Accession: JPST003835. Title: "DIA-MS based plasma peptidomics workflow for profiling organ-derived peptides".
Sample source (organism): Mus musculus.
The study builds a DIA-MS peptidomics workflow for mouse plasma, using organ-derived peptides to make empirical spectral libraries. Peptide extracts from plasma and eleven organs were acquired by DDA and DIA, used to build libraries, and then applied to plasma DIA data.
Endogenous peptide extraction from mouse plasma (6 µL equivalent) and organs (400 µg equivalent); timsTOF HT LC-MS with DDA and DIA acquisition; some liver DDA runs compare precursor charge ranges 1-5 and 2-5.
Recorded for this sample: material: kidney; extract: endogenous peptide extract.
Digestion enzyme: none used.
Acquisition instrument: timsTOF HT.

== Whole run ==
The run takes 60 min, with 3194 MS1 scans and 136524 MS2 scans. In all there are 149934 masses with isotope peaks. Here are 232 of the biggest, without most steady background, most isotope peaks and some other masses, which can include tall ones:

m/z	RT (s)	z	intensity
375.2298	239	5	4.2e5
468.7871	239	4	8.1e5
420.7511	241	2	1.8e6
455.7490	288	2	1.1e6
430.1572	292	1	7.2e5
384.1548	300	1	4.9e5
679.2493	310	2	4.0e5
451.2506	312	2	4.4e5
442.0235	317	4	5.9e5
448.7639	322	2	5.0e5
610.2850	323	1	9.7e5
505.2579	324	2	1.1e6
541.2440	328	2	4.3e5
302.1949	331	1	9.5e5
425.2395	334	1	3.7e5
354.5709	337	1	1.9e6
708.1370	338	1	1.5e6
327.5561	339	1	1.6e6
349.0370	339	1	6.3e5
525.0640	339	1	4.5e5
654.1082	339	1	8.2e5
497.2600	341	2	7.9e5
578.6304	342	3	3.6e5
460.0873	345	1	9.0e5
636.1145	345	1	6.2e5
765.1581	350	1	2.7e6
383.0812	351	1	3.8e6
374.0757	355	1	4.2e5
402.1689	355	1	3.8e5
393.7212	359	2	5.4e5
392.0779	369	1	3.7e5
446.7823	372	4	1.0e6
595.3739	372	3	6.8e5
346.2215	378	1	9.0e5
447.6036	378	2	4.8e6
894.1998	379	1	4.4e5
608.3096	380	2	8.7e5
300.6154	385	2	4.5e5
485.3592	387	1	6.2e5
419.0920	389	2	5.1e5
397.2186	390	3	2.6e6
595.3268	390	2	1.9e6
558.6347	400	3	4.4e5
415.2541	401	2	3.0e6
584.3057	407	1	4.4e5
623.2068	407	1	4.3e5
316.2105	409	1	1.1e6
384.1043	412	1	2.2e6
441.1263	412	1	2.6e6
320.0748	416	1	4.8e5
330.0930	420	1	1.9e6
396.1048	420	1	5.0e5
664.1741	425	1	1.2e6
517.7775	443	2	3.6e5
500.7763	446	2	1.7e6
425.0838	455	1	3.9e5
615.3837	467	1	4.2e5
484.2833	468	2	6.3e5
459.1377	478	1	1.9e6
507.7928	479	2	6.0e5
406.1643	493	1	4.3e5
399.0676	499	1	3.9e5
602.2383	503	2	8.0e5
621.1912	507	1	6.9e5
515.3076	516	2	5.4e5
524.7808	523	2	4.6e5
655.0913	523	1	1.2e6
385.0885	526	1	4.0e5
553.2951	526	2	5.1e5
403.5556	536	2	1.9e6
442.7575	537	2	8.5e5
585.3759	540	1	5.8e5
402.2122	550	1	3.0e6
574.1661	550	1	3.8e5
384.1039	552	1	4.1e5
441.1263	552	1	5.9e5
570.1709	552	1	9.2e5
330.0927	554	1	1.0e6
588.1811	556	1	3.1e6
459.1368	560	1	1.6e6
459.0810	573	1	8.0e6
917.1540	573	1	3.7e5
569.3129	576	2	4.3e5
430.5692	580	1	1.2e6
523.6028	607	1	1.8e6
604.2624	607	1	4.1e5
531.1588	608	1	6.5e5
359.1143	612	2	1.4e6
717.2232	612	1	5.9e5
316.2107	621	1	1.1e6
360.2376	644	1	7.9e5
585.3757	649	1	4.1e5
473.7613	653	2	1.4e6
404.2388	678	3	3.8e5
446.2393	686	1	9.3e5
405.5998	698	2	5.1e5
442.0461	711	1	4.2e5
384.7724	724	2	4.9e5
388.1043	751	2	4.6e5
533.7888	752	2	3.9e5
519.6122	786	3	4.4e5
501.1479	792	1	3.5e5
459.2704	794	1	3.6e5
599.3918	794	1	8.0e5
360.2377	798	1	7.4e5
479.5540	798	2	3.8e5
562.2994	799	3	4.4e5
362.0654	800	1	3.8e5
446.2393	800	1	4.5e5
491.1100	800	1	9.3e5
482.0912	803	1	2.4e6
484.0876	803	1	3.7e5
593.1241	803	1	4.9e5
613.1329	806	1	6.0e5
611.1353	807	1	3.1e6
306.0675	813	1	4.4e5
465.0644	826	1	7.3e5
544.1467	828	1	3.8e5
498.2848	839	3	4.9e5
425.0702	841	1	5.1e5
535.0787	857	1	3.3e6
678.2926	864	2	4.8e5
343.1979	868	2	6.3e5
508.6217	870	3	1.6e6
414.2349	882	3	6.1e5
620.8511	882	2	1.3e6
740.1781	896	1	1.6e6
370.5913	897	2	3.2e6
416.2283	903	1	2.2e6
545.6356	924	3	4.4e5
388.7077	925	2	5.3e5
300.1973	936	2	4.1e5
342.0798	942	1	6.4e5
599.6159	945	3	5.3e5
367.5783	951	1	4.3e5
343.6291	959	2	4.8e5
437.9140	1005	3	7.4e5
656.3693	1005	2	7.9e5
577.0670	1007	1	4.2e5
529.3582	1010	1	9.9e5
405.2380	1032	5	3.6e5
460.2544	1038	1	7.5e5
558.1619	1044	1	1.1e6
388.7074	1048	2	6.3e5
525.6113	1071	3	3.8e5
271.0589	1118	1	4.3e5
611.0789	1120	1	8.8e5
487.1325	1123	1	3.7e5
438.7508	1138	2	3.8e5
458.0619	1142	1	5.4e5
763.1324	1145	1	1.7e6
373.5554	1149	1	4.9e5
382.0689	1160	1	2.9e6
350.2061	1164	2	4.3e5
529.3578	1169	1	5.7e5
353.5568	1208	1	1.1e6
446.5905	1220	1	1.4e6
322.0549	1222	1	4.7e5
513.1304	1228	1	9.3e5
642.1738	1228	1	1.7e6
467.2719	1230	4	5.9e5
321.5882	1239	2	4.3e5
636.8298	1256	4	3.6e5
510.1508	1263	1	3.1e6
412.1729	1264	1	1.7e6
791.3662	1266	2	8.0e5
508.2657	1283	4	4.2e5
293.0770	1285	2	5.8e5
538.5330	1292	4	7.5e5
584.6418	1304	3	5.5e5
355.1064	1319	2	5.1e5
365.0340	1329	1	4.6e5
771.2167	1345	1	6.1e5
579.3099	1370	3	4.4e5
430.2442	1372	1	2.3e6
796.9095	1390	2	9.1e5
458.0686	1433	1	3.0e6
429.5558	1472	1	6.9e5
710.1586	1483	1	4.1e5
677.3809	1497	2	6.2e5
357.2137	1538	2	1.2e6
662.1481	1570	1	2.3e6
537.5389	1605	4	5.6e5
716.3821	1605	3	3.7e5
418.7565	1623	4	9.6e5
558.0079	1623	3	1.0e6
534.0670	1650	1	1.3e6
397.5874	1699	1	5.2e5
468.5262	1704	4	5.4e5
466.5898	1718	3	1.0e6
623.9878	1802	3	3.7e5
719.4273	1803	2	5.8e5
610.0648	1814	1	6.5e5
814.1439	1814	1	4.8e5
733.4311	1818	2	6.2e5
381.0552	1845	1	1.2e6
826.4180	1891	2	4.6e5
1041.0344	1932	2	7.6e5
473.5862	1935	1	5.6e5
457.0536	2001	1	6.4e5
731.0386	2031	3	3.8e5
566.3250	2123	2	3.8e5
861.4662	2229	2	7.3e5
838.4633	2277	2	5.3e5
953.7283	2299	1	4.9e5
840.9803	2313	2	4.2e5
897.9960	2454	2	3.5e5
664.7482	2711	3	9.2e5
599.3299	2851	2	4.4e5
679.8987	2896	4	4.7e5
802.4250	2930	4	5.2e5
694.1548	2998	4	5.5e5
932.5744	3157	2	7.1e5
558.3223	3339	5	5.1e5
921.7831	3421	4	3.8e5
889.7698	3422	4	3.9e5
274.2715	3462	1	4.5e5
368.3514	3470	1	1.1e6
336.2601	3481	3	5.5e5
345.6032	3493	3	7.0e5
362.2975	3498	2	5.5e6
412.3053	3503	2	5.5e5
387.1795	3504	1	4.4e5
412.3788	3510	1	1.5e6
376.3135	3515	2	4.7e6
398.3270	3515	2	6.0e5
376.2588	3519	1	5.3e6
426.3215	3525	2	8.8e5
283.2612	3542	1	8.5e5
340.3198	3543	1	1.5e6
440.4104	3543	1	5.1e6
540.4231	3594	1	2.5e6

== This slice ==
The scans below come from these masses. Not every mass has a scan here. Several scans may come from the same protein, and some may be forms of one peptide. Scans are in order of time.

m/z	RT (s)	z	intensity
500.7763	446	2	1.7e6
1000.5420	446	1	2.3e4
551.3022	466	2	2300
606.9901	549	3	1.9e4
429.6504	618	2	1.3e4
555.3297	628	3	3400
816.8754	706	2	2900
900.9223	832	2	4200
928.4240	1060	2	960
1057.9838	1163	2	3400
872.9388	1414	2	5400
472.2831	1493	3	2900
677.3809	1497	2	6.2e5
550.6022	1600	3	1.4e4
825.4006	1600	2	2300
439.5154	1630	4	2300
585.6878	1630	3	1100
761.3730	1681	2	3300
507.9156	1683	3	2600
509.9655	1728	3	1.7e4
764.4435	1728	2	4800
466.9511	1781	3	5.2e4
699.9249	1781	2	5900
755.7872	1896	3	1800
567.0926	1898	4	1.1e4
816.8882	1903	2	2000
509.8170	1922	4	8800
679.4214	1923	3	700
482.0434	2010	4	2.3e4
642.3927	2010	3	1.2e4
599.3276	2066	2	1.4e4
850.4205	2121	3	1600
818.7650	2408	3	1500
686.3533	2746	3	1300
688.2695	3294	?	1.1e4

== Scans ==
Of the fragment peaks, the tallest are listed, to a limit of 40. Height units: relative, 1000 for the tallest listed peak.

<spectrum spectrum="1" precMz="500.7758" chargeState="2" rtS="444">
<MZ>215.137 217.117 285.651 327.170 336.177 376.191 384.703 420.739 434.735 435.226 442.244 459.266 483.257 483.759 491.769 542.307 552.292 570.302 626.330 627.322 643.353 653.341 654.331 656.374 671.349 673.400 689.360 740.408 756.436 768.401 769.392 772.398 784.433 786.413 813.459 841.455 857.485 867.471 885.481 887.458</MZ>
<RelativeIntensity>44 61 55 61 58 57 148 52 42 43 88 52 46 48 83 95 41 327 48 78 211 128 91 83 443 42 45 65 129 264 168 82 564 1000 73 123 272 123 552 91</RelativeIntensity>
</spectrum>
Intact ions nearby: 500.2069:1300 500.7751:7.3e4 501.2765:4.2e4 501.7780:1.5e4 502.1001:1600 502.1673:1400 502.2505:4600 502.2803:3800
ID: LTPRSTQTP, near certain, 99%
Labelled peaks:
217.117 y2
689.360 y6
786.413 y7
887.458 y8
215.137 b2
656.374 b6
784.433 b7
885.481 b8
327.170 y3-H2O
671.349 y6-H2O
336.177 y6-H2O^2
768.401 y7-H2O
769.392 y7-NH3
384.703 y7-H2O^2
435.226 y8-H2O^2
867.471 b8-H2O
434.735 b8-NH3^2
756.436 a7
857.485 a8
491.769 p-H2O^2
442.244 int TPRS
570.302 int PRSTQ

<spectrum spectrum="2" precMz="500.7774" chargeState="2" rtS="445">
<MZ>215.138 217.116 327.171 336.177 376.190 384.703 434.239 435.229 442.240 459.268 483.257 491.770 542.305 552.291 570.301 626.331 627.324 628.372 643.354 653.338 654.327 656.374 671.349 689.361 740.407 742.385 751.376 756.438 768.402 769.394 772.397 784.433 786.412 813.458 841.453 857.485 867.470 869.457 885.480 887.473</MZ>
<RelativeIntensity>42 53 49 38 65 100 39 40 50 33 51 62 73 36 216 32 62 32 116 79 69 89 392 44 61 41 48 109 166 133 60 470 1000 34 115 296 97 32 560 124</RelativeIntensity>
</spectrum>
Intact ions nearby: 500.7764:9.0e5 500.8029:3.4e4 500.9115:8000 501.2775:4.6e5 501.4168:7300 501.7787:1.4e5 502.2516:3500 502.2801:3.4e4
Same precursor as scan 1 and at about the same time. The peaks in common include scan 1's b2, b6, b7, b8, y2, y6 and y7.
ID: LTPRSTQTP, near certain, 99%
Labelled peaks:
217.116 y2
689.361 y6
786.412 y7
215.138 b2
656.374 b6
784.433 b7
885.480 b8
327.171 y3-H2O
671.349 y6-H2O
336.177 y6-H2O^2
768.402 y7-H2O
769.394 y7-NH3
384.703 y7-H2O^2
869.457 y8-H2O
435.229 y8-H2O^2
867.470 b8-H2O
434.239 b8-H2O^2
756.438 a7
857.485 a8
491.770 p-H2O^2
442.240 int TPRS
570.301 int PRSTQ

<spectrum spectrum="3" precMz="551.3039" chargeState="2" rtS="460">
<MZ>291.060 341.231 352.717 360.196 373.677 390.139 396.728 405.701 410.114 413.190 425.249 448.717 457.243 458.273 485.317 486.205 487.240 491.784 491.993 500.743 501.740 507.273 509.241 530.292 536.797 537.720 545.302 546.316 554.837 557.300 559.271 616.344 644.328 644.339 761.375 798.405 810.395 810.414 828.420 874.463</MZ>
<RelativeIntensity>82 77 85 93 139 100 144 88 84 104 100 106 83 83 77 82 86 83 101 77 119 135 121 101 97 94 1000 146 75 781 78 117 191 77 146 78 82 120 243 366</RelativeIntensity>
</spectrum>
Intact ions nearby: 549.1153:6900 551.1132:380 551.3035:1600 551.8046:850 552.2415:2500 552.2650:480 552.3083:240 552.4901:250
ID: ARITDSPSVR, near certain, 99%
Labelled peaks:
458.273 y4
545.302 y5
761.375 y7
874.463 y8
341.231 b3
557.300 b5
644.339 b6
828.420 b8
507.273 y9-NH3^2
425.249 b4-NH3
810.414 b8-H2O
616.344 a6

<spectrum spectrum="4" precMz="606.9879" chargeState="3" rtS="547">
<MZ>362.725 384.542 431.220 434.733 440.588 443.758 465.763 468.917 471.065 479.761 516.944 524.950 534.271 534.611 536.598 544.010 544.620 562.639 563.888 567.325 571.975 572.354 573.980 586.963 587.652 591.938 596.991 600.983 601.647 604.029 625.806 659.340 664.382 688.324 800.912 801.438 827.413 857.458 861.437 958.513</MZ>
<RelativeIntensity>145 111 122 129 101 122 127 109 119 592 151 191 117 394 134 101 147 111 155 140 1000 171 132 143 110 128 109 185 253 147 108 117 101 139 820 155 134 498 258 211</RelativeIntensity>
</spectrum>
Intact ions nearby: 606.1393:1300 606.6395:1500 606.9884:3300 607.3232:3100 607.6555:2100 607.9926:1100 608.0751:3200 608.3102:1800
ID: STRVKPMSAPSRSSGALS, toss-up, 60%
Labelled peaks:
861.437 y9
431.220 y9^2
572.354 b5
958.513 b9
479.761 b9^2
800.912 b16^2
857.458 b17^2
659.340 y7-H2O
600.983 p-H2O^3

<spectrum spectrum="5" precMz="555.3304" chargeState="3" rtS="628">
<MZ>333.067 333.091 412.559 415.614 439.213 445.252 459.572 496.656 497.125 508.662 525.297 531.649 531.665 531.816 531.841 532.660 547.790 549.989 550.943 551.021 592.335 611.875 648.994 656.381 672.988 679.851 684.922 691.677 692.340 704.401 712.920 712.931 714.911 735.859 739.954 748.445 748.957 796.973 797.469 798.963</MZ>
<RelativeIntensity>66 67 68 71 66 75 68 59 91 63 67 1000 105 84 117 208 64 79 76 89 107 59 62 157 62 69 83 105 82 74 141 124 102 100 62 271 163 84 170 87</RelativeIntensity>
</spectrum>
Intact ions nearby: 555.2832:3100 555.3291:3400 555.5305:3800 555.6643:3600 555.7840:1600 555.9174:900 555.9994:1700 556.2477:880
ID: APALKPGPKTTPTVSKA, very likely, 90%
Labelled peaks:
592.335 y12^2
656.381 y13^2
712.931 y14^2
748.445 y15^2
796.973 y16^2
531.649 y16^3
531.816 b11^2
704.401 y14-NH3^2
714.911 b15-H2O^2

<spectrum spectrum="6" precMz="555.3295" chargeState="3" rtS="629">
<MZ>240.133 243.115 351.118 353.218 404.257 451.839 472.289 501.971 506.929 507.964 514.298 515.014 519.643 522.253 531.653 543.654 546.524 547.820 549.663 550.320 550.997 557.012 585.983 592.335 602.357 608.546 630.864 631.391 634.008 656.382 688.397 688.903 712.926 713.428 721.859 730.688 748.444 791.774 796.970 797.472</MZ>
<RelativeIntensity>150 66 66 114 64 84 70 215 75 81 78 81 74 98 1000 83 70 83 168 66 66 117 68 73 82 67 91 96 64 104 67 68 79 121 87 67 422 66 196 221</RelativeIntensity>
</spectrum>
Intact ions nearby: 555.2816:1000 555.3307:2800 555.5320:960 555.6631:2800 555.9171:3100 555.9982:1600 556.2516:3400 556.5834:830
The same precursor as scan 5 and at about the same time. The peaks in common include that scan's y12^2, y13^2, y14^2, y15^2, y16^2 and y16^3.
ID: APALKPGPKTTPTVSKA, very likely, 90%
Labelled peaks:
602.357 y6
592.335 y12^2
656.382 y13^2
712.926 y14^2
748.444 y15^2
796.970 y16^2
531.653 y16^3
240.133 b3
353.218 b4
630.864 b13^2
472.289 b10-H2O^2
713.428 y14^2 M+1
797.472 y16^2 M+1

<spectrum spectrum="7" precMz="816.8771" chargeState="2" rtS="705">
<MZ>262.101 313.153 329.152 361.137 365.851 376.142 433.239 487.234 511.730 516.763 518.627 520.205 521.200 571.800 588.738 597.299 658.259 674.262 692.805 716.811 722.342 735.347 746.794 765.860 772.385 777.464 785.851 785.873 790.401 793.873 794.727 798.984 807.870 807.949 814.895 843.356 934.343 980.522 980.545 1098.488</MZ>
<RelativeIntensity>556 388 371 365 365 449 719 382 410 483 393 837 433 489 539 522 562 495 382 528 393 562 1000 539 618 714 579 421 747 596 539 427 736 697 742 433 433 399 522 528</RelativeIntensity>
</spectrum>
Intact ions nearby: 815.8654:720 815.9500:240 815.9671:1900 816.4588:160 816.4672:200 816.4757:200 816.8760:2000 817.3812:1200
ID: TSASGLSGHTTLSGGGDQ, toss-up, 60%
Labelled peaks:
262.101 y2
376.142 y4
520.205 y6
1098.488 y12-H2O
329.152 b4-H2O
807.870 p-H2O^2

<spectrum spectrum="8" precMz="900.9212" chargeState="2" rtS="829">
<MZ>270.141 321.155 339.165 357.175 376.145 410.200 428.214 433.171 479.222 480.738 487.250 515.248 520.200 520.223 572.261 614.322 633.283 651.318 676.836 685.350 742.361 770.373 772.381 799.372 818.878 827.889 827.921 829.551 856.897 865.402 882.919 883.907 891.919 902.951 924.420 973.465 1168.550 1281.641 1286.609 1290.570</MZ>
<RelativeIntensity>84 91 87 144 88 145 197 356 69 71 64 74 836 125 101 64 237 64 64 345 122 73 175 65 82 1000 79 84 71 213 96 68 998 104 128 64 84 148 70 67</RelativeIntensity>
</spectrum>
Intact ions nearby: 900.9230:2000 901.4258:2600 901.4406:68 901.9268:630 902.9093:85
ID: APTSASGLSGHTTLSGGGDQ, near certain, 99%
Labelled peaks:
376.145 y4
433.171 y5
520.200 y6
633.283 y7
1286.609 y14
865.402 y19^2
270.141 b3
357.175 b4
428.214 b5
515.248 b6
572.261 b7
685.350 b8
772.381 b9
1168.550 b13
1281.641 b14
770.373 b18^2
827.889 b19^2
856.897 y19-NH3^2
339.165 b4-H2O
410.200 b5-H2O
818.878 b19-H2O^2
487.250 a6
891.919 p-H2O^2

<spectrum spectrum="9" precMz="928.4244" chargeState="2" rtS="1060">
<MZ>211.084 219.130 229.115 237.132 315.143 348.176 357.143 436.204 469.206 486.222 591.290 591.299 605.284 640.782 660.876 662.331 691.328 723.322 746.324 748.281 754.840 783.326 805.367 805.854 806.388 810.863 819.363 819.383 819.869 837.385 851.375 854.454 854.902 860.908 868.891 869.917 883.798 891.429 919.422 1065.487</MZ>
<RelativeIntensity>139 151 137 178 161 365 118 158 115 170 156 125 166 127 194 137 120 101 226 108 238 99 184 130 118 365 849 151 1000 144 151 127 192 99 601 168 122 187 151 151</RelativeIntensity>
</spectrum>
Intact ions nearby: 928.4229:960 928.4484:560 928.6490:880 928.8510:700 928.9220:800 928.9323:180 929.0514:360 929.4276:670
ID: VHPQEATQSSWQEEVT, near certain, 99%
Labelled peaks:
219.130 y2
348.176 y3
605.284 y5
237.132 b2
591.290 b5
662.331 b6
891.429 b8
1065.487 b10
754.840 b13^2
819.363 b14^2
868.891 b15^2
746.324 b13-NH3^2
810.863 b14-NH3^2
919.422 p-H2O^2
315.143 int WQ
486.222 int QEEV
819.869 b14^2 M+1

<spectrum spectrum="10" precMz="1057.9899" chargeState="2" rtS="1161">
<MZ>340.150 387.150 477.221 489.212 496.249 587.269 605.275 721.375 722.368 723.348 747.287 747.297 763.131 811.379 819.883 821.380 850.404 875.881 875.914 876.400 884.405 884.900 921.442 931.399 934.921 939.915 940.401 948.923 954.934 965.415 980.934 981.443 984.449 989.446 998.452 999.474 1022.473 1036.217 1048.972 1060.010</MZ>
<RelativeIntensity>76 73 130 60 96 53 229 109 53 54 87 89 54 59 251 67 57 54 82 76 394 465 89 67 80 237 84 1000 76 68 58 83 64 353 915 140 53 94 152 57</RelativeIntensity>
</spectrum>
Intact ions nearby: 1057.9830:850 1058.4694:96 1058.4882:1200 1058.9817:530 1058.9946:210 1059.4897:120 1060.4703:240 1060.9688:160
Compared with scan 9, this peptide measures about 259.13 Da heavier. Shared peaks include that scan's y5. Shifted by that mass, divided by the ion's charge: that scan's b5 to 850.404 (b8 here), b6 to 921.442 (b9 here), b13^2 to 884.405 (b16^2 here), b14^2 to 948.923 (b17^2 here), b15^2 to 998.452 (b18^2 here).
ID: STAVHPQEATQSSWQEEVT, near certain, 99%
Labelled peaks:
477.221 y4
605.275 y5
965.415 y8
496.249 b5
721.375 b7
850.404 b8
921.442 b9
1022.473 b10
819.883 b15^2
884.405 b16^2
948.923 b17^2
998.452 b18^2
587.269 y5-H2O
954.934 y17-H2O^2
811.379 b15-NH3^2
875.881 b16-NH3^2
939.915 b17-H2O^2
940.401 b17-NH3^2
989.446 b18-H2O^2
1048.972 p-H2O^2
387.150 int QEE
489.212 int QSSW
884.900 b16^2 M+1

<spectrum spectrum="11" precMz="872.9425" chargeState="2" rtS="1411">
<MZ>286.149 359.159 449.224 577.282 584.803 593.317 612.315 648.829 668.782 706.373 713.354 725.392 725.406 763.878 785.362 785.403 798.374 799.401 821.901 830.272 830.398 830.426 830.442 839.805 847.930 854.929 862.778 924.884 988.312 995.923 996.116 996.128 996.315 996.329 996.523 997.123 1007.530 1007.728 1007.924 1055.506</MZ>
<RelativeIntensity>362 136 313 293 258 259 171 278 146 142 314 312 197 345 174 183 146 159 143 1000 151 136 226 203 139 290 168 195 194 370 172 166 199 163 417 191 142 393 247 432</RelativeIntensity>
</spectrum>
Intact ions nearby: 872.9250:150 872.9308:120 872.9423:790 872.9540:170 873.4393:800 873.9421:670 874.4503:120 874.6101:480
ID: REPQTLDSQIQETSI, near certain, 99%
Labelled peaks:
449.224 y4
577.282 y5
286.149 b2
612.315 b5
725.392 b6
1055.506 b9
584.803 b10^2
648.829 b11^2
713.354 b12^2
763.878 b13^2
798.374 b14-H2O^2

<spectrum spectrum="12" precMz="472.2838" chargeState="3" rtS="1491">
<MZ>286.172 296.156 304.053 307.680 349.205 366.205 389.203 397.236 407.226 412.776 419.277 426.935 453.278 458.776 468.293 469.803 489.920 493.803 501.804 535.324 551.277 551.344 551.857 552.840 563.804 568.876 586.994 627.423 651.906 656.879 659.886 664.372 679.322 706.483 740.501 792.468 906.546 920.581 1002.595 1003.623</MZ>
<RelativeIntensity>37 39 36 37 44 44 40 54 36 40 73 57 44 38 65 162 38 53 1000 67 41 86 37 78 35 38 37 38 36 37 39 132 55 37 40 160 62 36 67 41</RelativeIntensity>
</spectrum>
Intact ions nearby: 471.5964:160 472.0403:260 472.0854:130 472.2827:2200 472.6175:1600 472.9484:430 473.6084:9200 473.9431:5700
ID: (ac)-ASLVPLKEKKLM(ox), near certain, 99%
Labelled peaks:
407.226 y3
535.324 y4
664.372 y5
792.468 y6
453.278 y7^2
1002.595 y8
501.804 y8^2
551.344 y9^2
469.803 y8-CH4SO^2
296.156 b3-H2O
286.172 a3

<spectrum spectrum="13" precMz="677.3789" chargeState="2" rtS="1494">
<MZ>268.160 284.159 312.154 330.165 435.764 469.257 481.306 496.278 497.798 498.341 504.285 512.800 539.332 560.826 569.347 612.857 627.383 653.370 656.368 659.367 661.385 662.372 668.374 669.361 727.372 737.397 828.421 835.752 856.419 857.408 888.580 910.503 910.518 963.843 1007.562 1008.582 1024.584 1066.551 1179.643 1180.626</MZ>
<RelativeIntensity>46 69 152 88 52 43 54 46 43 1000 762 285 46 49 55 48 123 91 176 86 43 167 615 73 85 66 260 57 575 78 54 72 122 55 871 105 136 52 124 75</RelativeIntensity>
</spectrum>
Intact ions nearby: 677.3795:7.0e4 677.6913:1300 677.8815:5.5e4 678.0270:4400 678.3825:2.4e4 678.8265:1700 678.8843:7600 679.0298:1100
ID: (ac)-SSLPGSREPLLR, near certain, 99%
Labelled peaks:
498.341 y4
627.383 y5
435.764 y7^2
1024.584 y9
512.800 y9^2
569.347 y10^2
612.857 y11^2
330.165 b3
727.372 b7
856.419 b8
1066.551 b10
1179.643 b11
481.306 y4-NH3
910.518 y8-NH3
1007.562 y9-NH3
504.285 y9-NH3^2
560.826 y10-NH3^2
312.154 b3-H2O
828.421 a8
668.374 p-H2O^2

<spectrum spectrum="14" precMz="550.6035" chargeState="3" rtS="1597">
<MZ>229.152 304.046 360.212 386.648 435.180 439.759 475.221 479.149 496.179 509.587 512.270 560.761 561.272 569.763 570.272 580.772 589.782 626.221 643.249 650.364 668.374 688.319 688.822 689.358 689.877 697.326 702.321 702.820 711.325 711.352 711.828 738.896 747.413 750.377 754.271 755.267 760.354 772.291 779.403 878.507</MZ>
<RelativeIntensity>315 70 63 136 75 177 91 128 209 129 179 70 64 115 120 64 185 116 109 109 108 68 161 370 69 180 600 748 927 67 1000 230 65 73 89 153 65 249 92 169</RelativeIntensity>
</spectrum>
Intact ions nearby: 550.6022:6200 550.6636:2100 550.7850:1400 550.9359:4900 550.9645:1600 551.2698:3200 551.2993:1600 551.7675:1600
ID: QDHDFEPLRPGEPI, near certain, 99%
Labelled peaks:
229.152 y2
512.270 y5
668.374 y6
878.507 y8
439.759 y8^2
496.179 b4
643.249 b5
772.291 b6
386.648 b6^2
435.180 b7^2
569.763 b9^2
711.325 b12^2
650.364 y6-H2O
479.149 b4-NH3
626.221 b5-NH3
754.271 b6-H2O
755.267 b6-NH3
560.761 b9-H2O^2
702.321 b12-H2O^2
702.820 b12-NH3^2
711.828 b12^2 M+1

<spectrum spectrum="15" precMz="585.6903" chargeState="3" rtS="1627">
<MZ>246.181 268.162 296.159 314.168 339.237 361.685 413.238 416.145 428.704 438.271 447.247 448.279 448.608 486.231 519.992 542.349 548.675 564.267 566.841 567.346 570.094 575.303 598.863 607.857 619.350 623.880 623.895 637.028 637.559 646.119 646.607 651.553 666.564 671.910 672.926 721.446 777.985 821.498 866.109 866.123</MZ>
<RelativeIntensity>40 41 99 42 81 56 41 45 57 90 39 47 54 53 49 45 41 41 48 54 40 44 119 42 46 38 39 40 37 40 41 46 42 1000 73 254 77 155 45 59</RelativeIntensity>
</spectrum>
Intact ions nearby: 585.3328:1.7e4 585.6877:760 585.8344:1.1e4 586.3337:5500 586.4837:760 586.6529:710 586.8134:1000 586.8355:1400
ID: (ac)-ASLVPLKEKKLMEVK, near certain, 99%
Labelled peaks:
246.181 y2
619.350 y5
438.271 y7^2
566.841 y9^2
671.910 y11^2
721.446 y12^2
777.985 y13^2
821.498 y14^2
314.168 b3
413.238 b4
296.159 b3-H2O
339.237 int PLK
567.346 y9^2 M+1

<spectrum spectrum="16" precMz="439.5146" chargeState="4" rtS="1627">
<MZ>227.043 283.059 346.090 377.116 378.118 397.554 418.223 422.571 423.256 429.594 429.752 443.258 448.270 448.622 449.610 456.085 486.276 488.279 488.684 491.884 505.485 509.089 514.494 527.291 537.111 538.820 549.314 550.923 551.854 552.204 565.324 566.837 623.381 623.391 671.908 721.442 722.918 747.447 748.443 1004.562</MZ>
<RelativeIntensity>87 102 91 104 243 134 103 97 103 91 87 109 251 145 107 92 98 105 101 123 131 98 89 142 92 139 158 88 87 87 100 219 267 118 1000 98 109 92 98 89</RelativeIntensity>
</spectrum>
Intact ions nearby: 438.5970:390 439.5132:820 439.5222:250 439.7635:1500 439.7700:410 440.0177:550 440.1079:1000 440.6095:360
The same neutral mass as scan 15, in a different charge state and at about the same time. Recurring here: that scan's y9^2, y11^2 and y12^2.
ID: (ac)-ASLVPLKEKKLMEVK, very likely, 90%
Labelled peaks:
747.447 y6
1004.562 y8
566.837 y9^2
671.908 y11^2
448.270 y11^3
721.442 y12^2
623.381 b6
429.752 y7-NH3^2

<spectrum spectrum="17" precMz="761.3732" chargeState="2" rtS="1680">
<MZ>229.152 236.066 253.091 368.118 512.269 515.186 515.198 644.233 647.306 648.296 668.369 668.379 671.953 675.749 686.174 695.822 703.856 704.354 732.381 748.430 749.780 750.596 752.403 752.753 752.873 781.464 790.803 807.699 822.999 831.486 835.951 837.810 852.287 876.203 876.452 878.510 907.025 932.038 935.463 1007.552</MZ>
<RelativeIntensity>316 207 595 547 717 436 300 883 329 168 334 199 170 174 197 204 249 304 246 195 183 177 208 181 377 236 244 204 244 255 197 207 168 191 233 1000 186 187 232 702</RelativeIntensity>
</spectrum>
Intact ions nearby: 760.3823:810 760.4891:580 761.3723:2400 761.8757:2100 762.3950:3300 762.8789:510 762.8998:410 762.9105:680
Against scan 14, this peptide measures about 128.06 Da lighter. Shared peaks include that scan's y2, y5, y6 and y8. Shifted by that mass, divided by the ion's charge: that scan's b4 to 368.118 (b3 here), b5 to 515.186 (b4 here), b6 to 644.233 (b5 here), b12^2 to 647.306 (b11^2 here).
ID: DHDFEPLRPGEPI, near certain, 99%
Labelled peaks:
229.152 y2
512.269 y5
668.369 y6
781.464 y7
878.510 y8
1007.552 y9
703.856 y12^2
253.091 b2
368.118 b3
515.186 b4
644.233 b5
647.306 b11^2
695.822 b12^2
704.354 y12^2 M+1

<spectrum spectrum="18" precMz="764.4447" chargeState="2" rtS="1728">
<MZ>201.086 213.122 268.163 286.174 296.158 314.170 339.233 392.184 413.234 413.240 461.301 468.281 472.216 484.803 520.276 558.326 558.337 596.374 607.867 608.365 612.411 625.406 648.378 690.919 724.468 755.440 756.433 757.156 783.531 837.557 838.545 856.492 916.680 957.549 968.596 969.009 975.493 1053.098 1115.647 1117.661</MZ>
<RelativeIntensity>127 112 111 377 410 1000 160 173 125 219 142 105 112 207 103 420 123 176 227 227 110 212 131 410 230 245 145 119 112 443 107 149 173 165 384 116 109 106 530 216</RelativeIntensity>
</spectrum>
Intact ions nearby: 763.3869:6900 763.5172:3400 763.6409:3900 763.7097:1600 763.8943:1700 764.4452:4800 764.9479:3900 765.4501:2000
Compared with scan 15, this peptide measures about 227.17 Da lighter. Recurring here: scan 15's b3 and b4. Shifted by that mass, divided by the ion's charge: scan 15's y5 to 392.184 (y3 here), y11^2 to 558.326 (y9^2 here), y12^2 to 607.867 (y10^2 here).
ID: (ac)-ASLVPLKEKKLME, near certain, 99%
Labelled peaks:
392.184 y3
520.276 y4
648.378 y5
1115.647 y9
558.326 y9^2
607.867 y10^2
201.086 b2
314.170 b3
413.240 b4
625.406 b11^2
690.919 b12^2
296.158 b3-H2O
286.174 a3
755.440 p-H2O^2
468.281 int PLKE
596.374 int PLKEK
724.468 int PLKEKK
608.365 y10^2 M+1

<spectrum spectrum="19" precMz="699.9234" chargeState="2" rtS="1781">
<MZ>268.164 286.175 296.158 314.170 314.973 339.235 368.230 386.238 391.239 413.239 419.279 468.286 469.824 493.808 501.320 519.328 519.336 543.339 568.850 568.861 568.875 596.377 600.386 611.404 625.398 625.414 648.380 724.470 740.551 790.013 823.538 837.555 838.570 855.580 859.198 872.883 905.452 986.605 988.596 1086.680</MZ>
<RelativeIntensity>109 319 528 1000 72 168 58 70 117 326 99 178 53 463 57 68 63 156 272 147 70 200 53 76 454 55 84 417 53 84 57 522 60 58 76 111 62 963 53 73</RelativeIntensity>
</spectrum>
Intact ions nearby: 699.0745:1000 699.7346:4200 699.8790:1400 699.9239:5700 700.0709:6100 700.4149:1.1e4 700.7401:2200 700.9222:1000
Against scan 12, this peptide measures about 16.00 Da lighter. Shifted by that mass, divided by the ion's charge: scan 12's y3 to 391.239, y4 to 519.336, y5 to 648.380, y8 to 986.605, y8^2 to 493.808.
ID: (ac)-ASLVPLKEKKLM, near certain, 99%
Labelled peaks:
391.239 y3
519.336 y4
648.380 y5
986.605 y8
493.808 y8^2
543.339 y9^2
314.170 b3
413.239 b4
568.850 b10^2
625.398 b11^2
501.320 y4-H2O
296.158 b3-H2O
286.175 a3
368.230 int KEK-H2O
386.238 int KEK
596.377 int PLKEK
724.470 int PLKEKK

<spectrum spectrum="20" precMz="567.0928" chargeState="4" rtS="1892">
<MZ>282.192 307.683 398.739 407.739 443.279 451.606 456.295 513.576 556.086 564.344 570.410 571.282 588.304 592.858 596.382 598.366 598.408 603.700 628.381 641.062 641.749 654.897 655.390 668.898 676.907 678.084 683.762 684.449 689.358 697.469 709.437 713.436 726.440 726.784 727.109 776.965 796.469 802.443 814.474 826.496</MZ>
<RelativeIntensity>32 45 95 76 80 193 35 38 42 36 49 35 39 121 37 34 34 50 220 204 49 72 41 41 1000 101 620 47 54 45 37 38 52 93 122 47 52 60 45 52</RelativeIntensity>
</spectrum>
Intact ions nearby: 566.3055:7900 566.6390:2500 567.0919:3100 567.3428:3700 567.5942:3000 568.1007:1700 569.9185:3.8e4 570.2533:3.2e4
ID: SEKIRVTVPALLRLTPRSTQ, near certain, 99%
Labelled peaks:
588.304 y5
689.358 y6
802.443 y7
592.858 y10^2
628.381 y11^2
676.907 y12^2
451.606 y12^3
726.440 y13^2
776.965 y14^2
826.496 y15^2
641.062 y17^3
683.762 y18^3
726.784 y19^3
307.683 b5^2
713.436 b6
814.474 b7
407.739 b7^2
571.282 y5-NH3
796.469 b7-H2O
398.739 b7-H2O^2
456.295 int RVTV

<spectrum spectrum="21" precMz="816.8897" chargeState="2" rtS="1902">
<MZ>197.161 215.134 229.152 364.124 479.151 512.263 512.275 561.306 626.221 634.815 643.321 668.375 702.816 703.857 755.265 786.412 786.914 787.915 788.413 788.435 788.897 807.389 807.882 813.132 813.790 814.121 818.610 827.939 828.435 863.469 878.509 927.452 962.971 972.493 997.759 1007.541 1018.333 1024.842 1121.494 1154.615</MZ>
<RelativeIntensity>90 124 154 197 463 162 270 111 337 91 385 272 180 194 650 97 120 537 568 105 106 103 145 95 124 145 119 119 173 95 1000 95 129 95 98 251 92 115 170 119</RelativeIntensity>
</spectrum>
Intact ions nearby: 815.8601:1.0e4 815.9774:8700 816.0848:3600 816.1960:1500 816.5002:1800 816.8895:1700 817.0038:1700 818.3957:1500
Relative to scan 14, this peptide measures about 17.02 Da lighter. The peaks in common include that scan's y2, y5, y6 and y8. Moved by the same mass, divided by the ion's charge: that scan's b4 to 479.151, b5 to 626.221, b6 to 755.265, b12^2 to 702.816.
ID: (pyro)-QDHDFEPLRPGEPI, near certain, 99%
Labelled peaks:
229.152 y2
512.275 y5
668.375 y6
878.509 y8
1007.541 y9
1154.615 y10
703.857 y12^2
364.124 b3
479.151 b4
626.221 b5
755.265 b6
1121.494 b9
702.816 b12^2
807.882 p-H2O^2

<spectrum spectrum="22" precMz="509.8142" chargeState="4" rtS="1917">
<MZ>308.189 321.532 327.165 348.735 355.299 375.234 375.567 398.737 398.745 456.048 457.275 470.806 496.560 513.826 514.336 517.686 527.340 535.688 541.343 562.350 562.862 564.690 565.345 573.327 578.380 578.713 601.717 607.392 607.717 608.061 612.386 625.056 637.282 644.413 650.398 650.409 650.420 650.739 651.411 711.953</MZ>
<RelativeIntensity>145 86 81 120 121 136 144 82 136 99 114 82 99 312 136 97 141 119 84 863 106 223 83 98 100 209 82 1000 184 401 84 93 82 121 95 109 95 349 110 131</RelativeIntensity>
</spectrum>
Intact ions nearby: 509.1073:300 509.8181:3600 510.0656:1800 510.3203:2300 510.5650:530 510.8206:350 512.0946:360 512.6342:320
Compared with scan 20, the neutral mass is about 229.11 Da lighter. Moved by the same mass, divided by the ion's charge: scan 20's y7 to 573.327 (y5 here), y11^2 to 513.826 (y9^2 here), y12^2 to 562.350 (y10^2 here), y12^3 to 375.234 (y10^3 here), y15^2 to 711.953 (y13^2 here).
ID: SEKIRVTVPALLRLTPRS, very likely, 90%
Labelled peaks:
573.327 y5
513.826 y9^2
562.350 y10^2
375.234 y10^3
711.953 y13^2
564.690 y15^3
607.392 y16^3
650.409 y17^3
457.275 b8^2
644.413 b17^3
327.165 b3-H2O
398.737 b7-H2O^2
375.567 y10^3 M+1

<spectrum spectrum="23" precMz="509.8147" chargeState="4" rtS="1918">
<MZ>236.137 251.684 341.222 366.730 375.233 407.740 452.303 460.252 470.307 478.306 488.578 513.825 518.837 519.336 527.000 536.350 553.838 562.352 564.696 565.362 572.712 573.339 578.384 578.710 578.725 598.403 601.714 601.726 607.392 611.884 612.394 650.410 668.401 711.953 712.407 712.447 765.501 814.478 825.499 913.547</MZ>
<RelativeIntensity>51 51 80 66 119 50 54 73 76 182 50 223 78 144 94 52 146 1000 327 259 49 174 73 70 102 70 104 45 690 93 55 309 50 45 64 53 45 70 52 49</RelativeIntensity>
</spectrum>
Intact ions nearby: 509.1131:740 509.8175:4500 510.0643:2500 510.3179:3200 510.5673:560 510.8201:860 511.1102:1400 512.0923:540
Same precursor as scan 22 and at about the same time. Shared peaks include scan 22's y5, y9^2, y10^2, y10^3, y13^2, y15^3, y16^3 and y17^3.
ID: SEKIRVTVPALLRLTPRS, near certain, 99%
Labelled peaks:
460.252 y4
573.339 y5
478.306 y8^2
513.825 y9^2
562.352 y10^2
375.233 y10^3
611.884 y11^2
711.953 y13^2
527.000 y14^3
564.696 y15^3
607.392 y16^3
650.410 y17^3
814.478 b7
407.740 b7^2
913.547 b8
712.407 y6-NH3
825.499 y7-NH3
553.838 y10-NH3^2
470.307 int IRVT

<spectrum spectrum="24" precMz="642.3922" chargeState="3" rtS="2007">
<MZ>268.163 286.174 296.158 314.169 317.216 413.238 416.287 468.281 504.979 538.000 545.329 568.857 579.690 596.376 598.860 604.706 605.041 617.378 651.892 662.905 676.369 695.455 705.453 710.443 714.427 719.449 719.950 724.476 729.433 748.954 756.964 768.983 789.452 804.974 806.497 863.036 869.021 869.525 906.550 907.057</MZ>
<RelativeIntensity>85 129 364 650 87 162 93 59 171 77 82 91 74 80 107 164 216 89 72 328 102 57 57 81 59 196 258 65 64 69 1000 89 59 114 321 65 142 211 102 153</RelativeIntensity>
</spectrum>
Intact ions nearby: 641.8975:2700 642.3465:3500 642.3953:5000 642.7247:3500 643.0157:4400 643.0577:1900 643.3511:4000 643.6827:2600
Compared with scan 15, the neutral mass is about 170.11 Da heavier. Recurring here: that scan's b3 and b4. Moved by the same mass, divided by the ion's charge: scan 15's y2 to 416.287 (y4 here), y5 to 789.452 (y7 here), y9^2 to 651.892 (y11^2 here), y11^2 to 756.964 (y13^2 here), y12^2 to 806.497 (y14^2 here).
ID: (ac)-ASLVPLKEKKLMEVKLG, near certain, 99%
Labelled peaks:
317.216 y3
416.287 y4
545.329 y5
676.369 y6
789.452 y7
651.892 y11^2
756.964 y13^2
806.497 y14^2
538.000 y14^3
863.036 y15^2
906.550 y16^2
604.706 y16^3
314.169 b3
413.238 b4
568.857 b10^2
804.974 b14^2
869.021 b15^2
296.158 b3-H2O
286.174 a3
468.281 int PLKE
596.376 int PLKEK
605.041 y16^3 M+1
869.525 b15^2 M+1
907.057 y16^2 M+1

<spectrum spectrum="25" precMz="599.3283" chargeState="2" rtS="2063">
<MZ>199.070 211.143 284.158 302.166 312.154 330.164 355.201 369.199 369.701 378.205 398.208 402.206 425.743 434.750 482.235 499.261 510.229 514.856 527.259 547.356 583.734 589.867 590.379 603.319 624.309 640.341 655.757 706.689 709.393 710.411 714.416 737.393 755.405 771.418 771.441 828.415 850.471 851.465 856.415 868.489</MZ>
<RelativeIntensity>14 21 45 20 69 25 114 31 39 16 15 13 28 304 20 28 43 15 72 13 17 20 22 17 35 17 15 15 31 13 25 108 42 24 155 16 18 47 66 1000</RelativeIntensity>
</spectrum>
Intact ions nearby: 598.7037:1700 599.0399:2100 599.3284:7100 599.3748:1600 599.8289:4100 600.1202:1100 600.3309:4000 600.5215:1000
Compared with scan 13, the neutral mass is about 156.10 Da lighter. The peaks in common include that scan's b3 and b8. Moved by the same mass, divided by the ion's charge: scan 13's y9 to 868.489 (y8 here), y9^2 to 434.750 (y8^2 here).
ID: (ac)-SSLPGSREPLL, very likely, 90%
Labelled peaks:
714.416 y6
771.441 y7
868.489 y8
434.750 y8^2
330.164 b3
856.415 b8
850.471 y8-H2O
851.465 y8-NH3
425.743 y8-H2O^2
199.070 b2-H2O
312.154 b3-H2O
302.166 a3
211.143 int LP
527.259 int PGSRE
624.309 int PGSREP

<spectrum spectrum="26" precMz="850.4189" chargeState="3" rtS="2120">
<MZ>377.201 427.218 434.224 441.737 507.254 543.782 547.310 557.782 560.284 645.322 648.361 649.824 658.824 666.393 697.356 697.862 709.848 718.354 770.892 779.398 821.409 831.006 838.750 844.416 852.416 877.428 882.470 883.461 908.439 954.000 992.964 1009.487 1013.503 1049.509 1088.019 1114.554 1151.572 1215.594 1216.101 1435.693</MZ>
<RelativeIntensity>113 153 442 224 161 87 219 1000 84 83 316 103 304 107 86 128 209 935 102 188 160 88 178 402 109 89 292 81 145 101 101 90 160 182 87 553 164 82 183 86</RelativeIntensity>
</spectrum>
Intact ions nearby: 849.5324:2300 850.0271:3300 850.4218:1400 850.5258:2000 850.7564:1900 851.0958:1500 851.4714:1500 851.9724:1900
ID: AERPLVTDMTPSLETEMTLGKET, near certain, 99%
Labelled peaks:
377.201 y3
434.224 y4
547.310 y5
648.361 y6
779.398 y7
908.439 y8
1009.487 y9
1435.693 y13
718.354 y13^2
666.393 b6
882.470 b8
441.737 b8^2
1013.503 b9
507.254 b9^2
1114.554 b10
557.782 b10^2
649.824 b12^2
770.892 b14^2
821.409 b15^2
1215.594 b22^2
709.848 y13-NH3^2
1088.019 y20-H2O^2
697.356 b13-H2O^2
697.862 b13-NH3^2
877.428 b16-NH3^2
992.964 b18-H2O^2
1049.509 b19-H2O^2
844.416 p-H2O^3
427.218 int PSLE
1216.101 b22^2 M+1

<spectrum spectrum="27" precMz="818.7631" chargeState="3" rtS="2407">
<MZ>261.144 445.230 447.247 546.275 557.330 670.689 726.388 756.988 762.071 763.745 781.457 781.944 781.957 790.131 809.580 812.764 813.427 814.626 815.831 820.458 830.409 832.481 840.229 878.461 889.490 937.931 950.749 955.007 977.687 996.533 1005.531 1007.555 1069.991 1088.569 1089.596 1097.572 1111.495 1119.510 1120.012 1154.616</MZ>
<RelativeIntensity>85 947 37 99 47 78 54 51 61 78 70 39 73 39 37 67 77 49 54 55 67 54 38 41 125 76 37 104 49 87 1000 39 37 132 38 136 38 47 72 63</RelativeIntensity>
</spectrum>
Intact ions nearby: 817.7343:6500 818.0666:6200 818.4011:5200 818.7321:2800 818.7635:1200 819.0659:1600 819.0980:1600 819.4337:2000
ID: KDVTLPLEAERPLVTDMTPSLE, very likely, 90%
Labelled peaks:
261.144 y2
445.230 y4
546.275 y5
557.330 b5
781.457 b14^2
889.490 b16^2
955.007 b17^2
1005.531 b18^2
1097.572 b20^2
996.533 b18-H2O^2
1088.569 b20-H2O^2
812.764 p-H2O^3
781.957 b14^2 M+1

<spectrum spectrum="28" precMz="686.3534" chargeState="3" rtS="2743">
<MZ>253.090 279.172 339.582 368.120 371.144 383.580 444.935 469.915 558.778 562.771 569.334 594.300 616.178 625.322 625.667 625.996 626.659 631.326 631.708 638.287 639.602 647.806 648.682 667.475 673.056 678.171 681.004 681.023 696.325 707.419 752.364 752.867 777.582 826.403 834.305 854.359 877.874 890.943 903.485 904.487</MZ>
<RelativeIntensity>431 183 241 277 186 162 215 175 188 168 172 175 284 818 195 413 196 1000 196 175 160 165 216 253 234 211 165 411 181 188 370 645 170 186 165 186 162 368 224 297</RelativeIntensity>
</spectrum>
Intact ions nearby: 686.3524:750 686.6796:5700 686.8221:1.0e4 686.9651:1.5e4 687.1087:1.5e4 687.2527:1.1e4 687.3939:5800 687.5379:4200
ID: DHDFEPLRPGEPIFKLF, very likely, 90%
Labelled peaks:
279.172 y2
707.419 y12^2
253.090 b2
368.120 b3
371.144 b6^2
854.359 b7
752.364 b13^2
638.287 b11-H2O^2
752.867 b13^2 M+1

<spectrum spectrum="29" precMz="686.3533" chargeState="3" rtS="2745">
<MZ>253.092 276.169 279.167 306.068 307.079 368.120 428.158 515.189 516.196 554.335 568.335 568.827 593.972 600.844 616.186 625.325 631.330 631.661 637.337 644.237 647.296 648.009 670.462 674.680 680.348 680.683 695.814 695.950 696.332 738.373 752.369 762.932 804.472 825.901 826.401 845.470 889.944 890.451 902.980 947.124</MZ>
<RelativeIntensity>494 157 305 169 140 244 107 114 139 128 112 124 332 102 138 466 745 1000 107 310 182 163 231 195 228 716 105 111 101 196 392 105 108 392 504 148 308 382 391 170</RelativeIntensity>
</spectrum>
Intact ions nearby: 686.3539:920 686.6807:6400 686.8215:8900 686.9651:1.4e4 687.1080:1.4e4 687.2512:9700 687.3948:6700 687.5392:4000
The same precursor as scan 28 and at about the same time. The peaks in common include scan 28's b2, b3, b13^2 and y2.
ID: DHDFEPLRPGEPIFKLF, near certain, 99%
Labelled peaks:
279.167 y2
554.335 y4
845.470 y14^2
902.980 y15^2
648.009 y16^3
253.092 b2
368.120 b3
515.189 b4
644.237 b5
647.296 b11^2
695.814 b12^2
752.369 b13^2
825.901 b14^2
889.944 b15^2
762.932 y13-H2O^2
680.348 p-H2O^3
680.683 p-NH3^3
276.169 int FK
826.401 b14^2 M+1
890.451 b15^2 M+1

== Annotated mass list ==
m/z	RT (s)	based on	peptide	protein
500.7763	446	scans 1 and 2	LTPRSTQTP	Acy3
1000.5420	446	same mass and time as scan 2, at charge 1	LTPRSTQTP	Acy3
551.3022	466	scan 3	ARITDSPSVR	Ank1
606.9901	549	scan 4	STRVKPMSAPSRSSGALS (uncertain)	Map4, if the peptide is right
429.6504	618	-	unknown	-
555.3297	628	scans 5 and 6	APALKPGPKTTPTVSKA	Map4
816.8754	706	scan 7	TSASGLSGHTTLSGGGDQ (uncertain)	Map4, if the peptide is right
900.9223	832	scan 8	APTSASGLSGHTTLSGGGDQ	Map4
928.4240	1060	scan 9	VHPQEATQSSWQEEVT	Ank1
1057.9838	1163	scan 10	STAVHPQEATQSSWQEEVT	Ank1
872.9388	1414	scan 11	REPQTLDSQIQETSI	Map4
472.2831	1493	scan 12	(ac)-ASLVPLKEKKLM(ox)	Atp5mf
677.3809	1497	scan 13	(ac)-SSLPGSREPLLR	Acy3
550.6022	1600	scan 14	QDHDFEPLRPGEPI	Acy3
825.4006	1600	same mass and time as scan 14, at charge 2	QDHDFEPLRPGEPI	Acy3
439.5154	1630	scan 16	(ac)-ASLVPLKEKKLMEVK	Atp5mf
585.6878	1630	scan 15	(ac)-ASLVPLKEKKLMEVK	Atp5mf
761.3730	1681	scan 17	DHDFEPLRPGEPI	Acy3
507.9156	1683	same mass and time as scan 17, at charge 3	DHDFEPLRPGEPI	Acy3
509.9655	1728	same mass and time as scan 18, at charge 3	(ac)-ASLVPLKEKKLME	Atp5mf
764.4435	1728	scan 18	(ac)-ASLVPLKEKKLME	Atp5mf
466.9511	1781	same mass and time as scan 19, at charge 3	(ac)-ASLVPLKEKKLM	Atp5mf
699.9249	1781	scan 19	(ac)-ASLVPLKEKKLM	Atp5mf
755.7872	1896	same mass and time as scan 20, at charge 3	SEKIRVTVPALLRLTPRSTQ	Acy3
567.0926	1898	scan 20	SEKIRVTVPALLRLTPRSTQ	Acy3
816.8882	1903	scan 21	(pyro)-QDHDFEPLRPGEPI	Acy3
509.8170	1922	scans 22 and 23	SEKIRVTVPALLRLTPRS	Acy3
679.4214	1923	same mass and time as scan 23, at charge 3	SEKIRVTVPALLRLTPRS	Acy3
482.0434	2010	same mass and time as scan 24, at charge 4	(ac)-ASLVPLKEKKLMEVKLG	Atp5mf
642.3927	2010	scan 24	(ac)-ASLVPLKEKKLMEVKLG	Atp5mf
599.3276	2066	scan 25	(ac)-SSLPGSREPLL	Acy3
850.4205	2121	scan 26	AERPLVTDMTPSLETEMTLGKET	Map4
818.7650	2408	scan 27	KDVTLPLEAERPLVTDMTPSLE	Map4
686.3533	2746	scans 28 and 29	DHDFEPLRPGEPIFKLF	Acy3
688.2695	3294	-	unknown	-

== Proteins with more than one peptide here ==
- Scans 1, 2, 13, 14, 17, 20, 21, 22, 23, 25, 28 and 29: 8 peptides of N-acyl-aromatic-L-amino acid amidohydrolase (carboxylate-forming) (Acy3, Q91XE4). These scans cover residues 2-13, 247-264 and 297-318 of its 318 residues.
- Scans 3, 9 and 10: 3 peptides of Ankyrin-1 (Ank1, Q02357). These scans cover residues 1670-1679 and 1697-1715 of its 1862 residues.
- Scans 5, 6, 8, 11, 26 and 27: 5 peptides of Microtubule-associated protein 4 (Map4, P27546). These scans cover residues 430-460, 767-783 and 1091-1125 of its 1125 residues. Scans 4 and 7 may belong here too.
- Scans 12, 15, 16, 18, 19 and 24: 4 peptides of ATP synthase F(0) complex subunit f, mitochondrial (Atp5mf, P56135). These scans cover residues 2-18 of its 88 residues.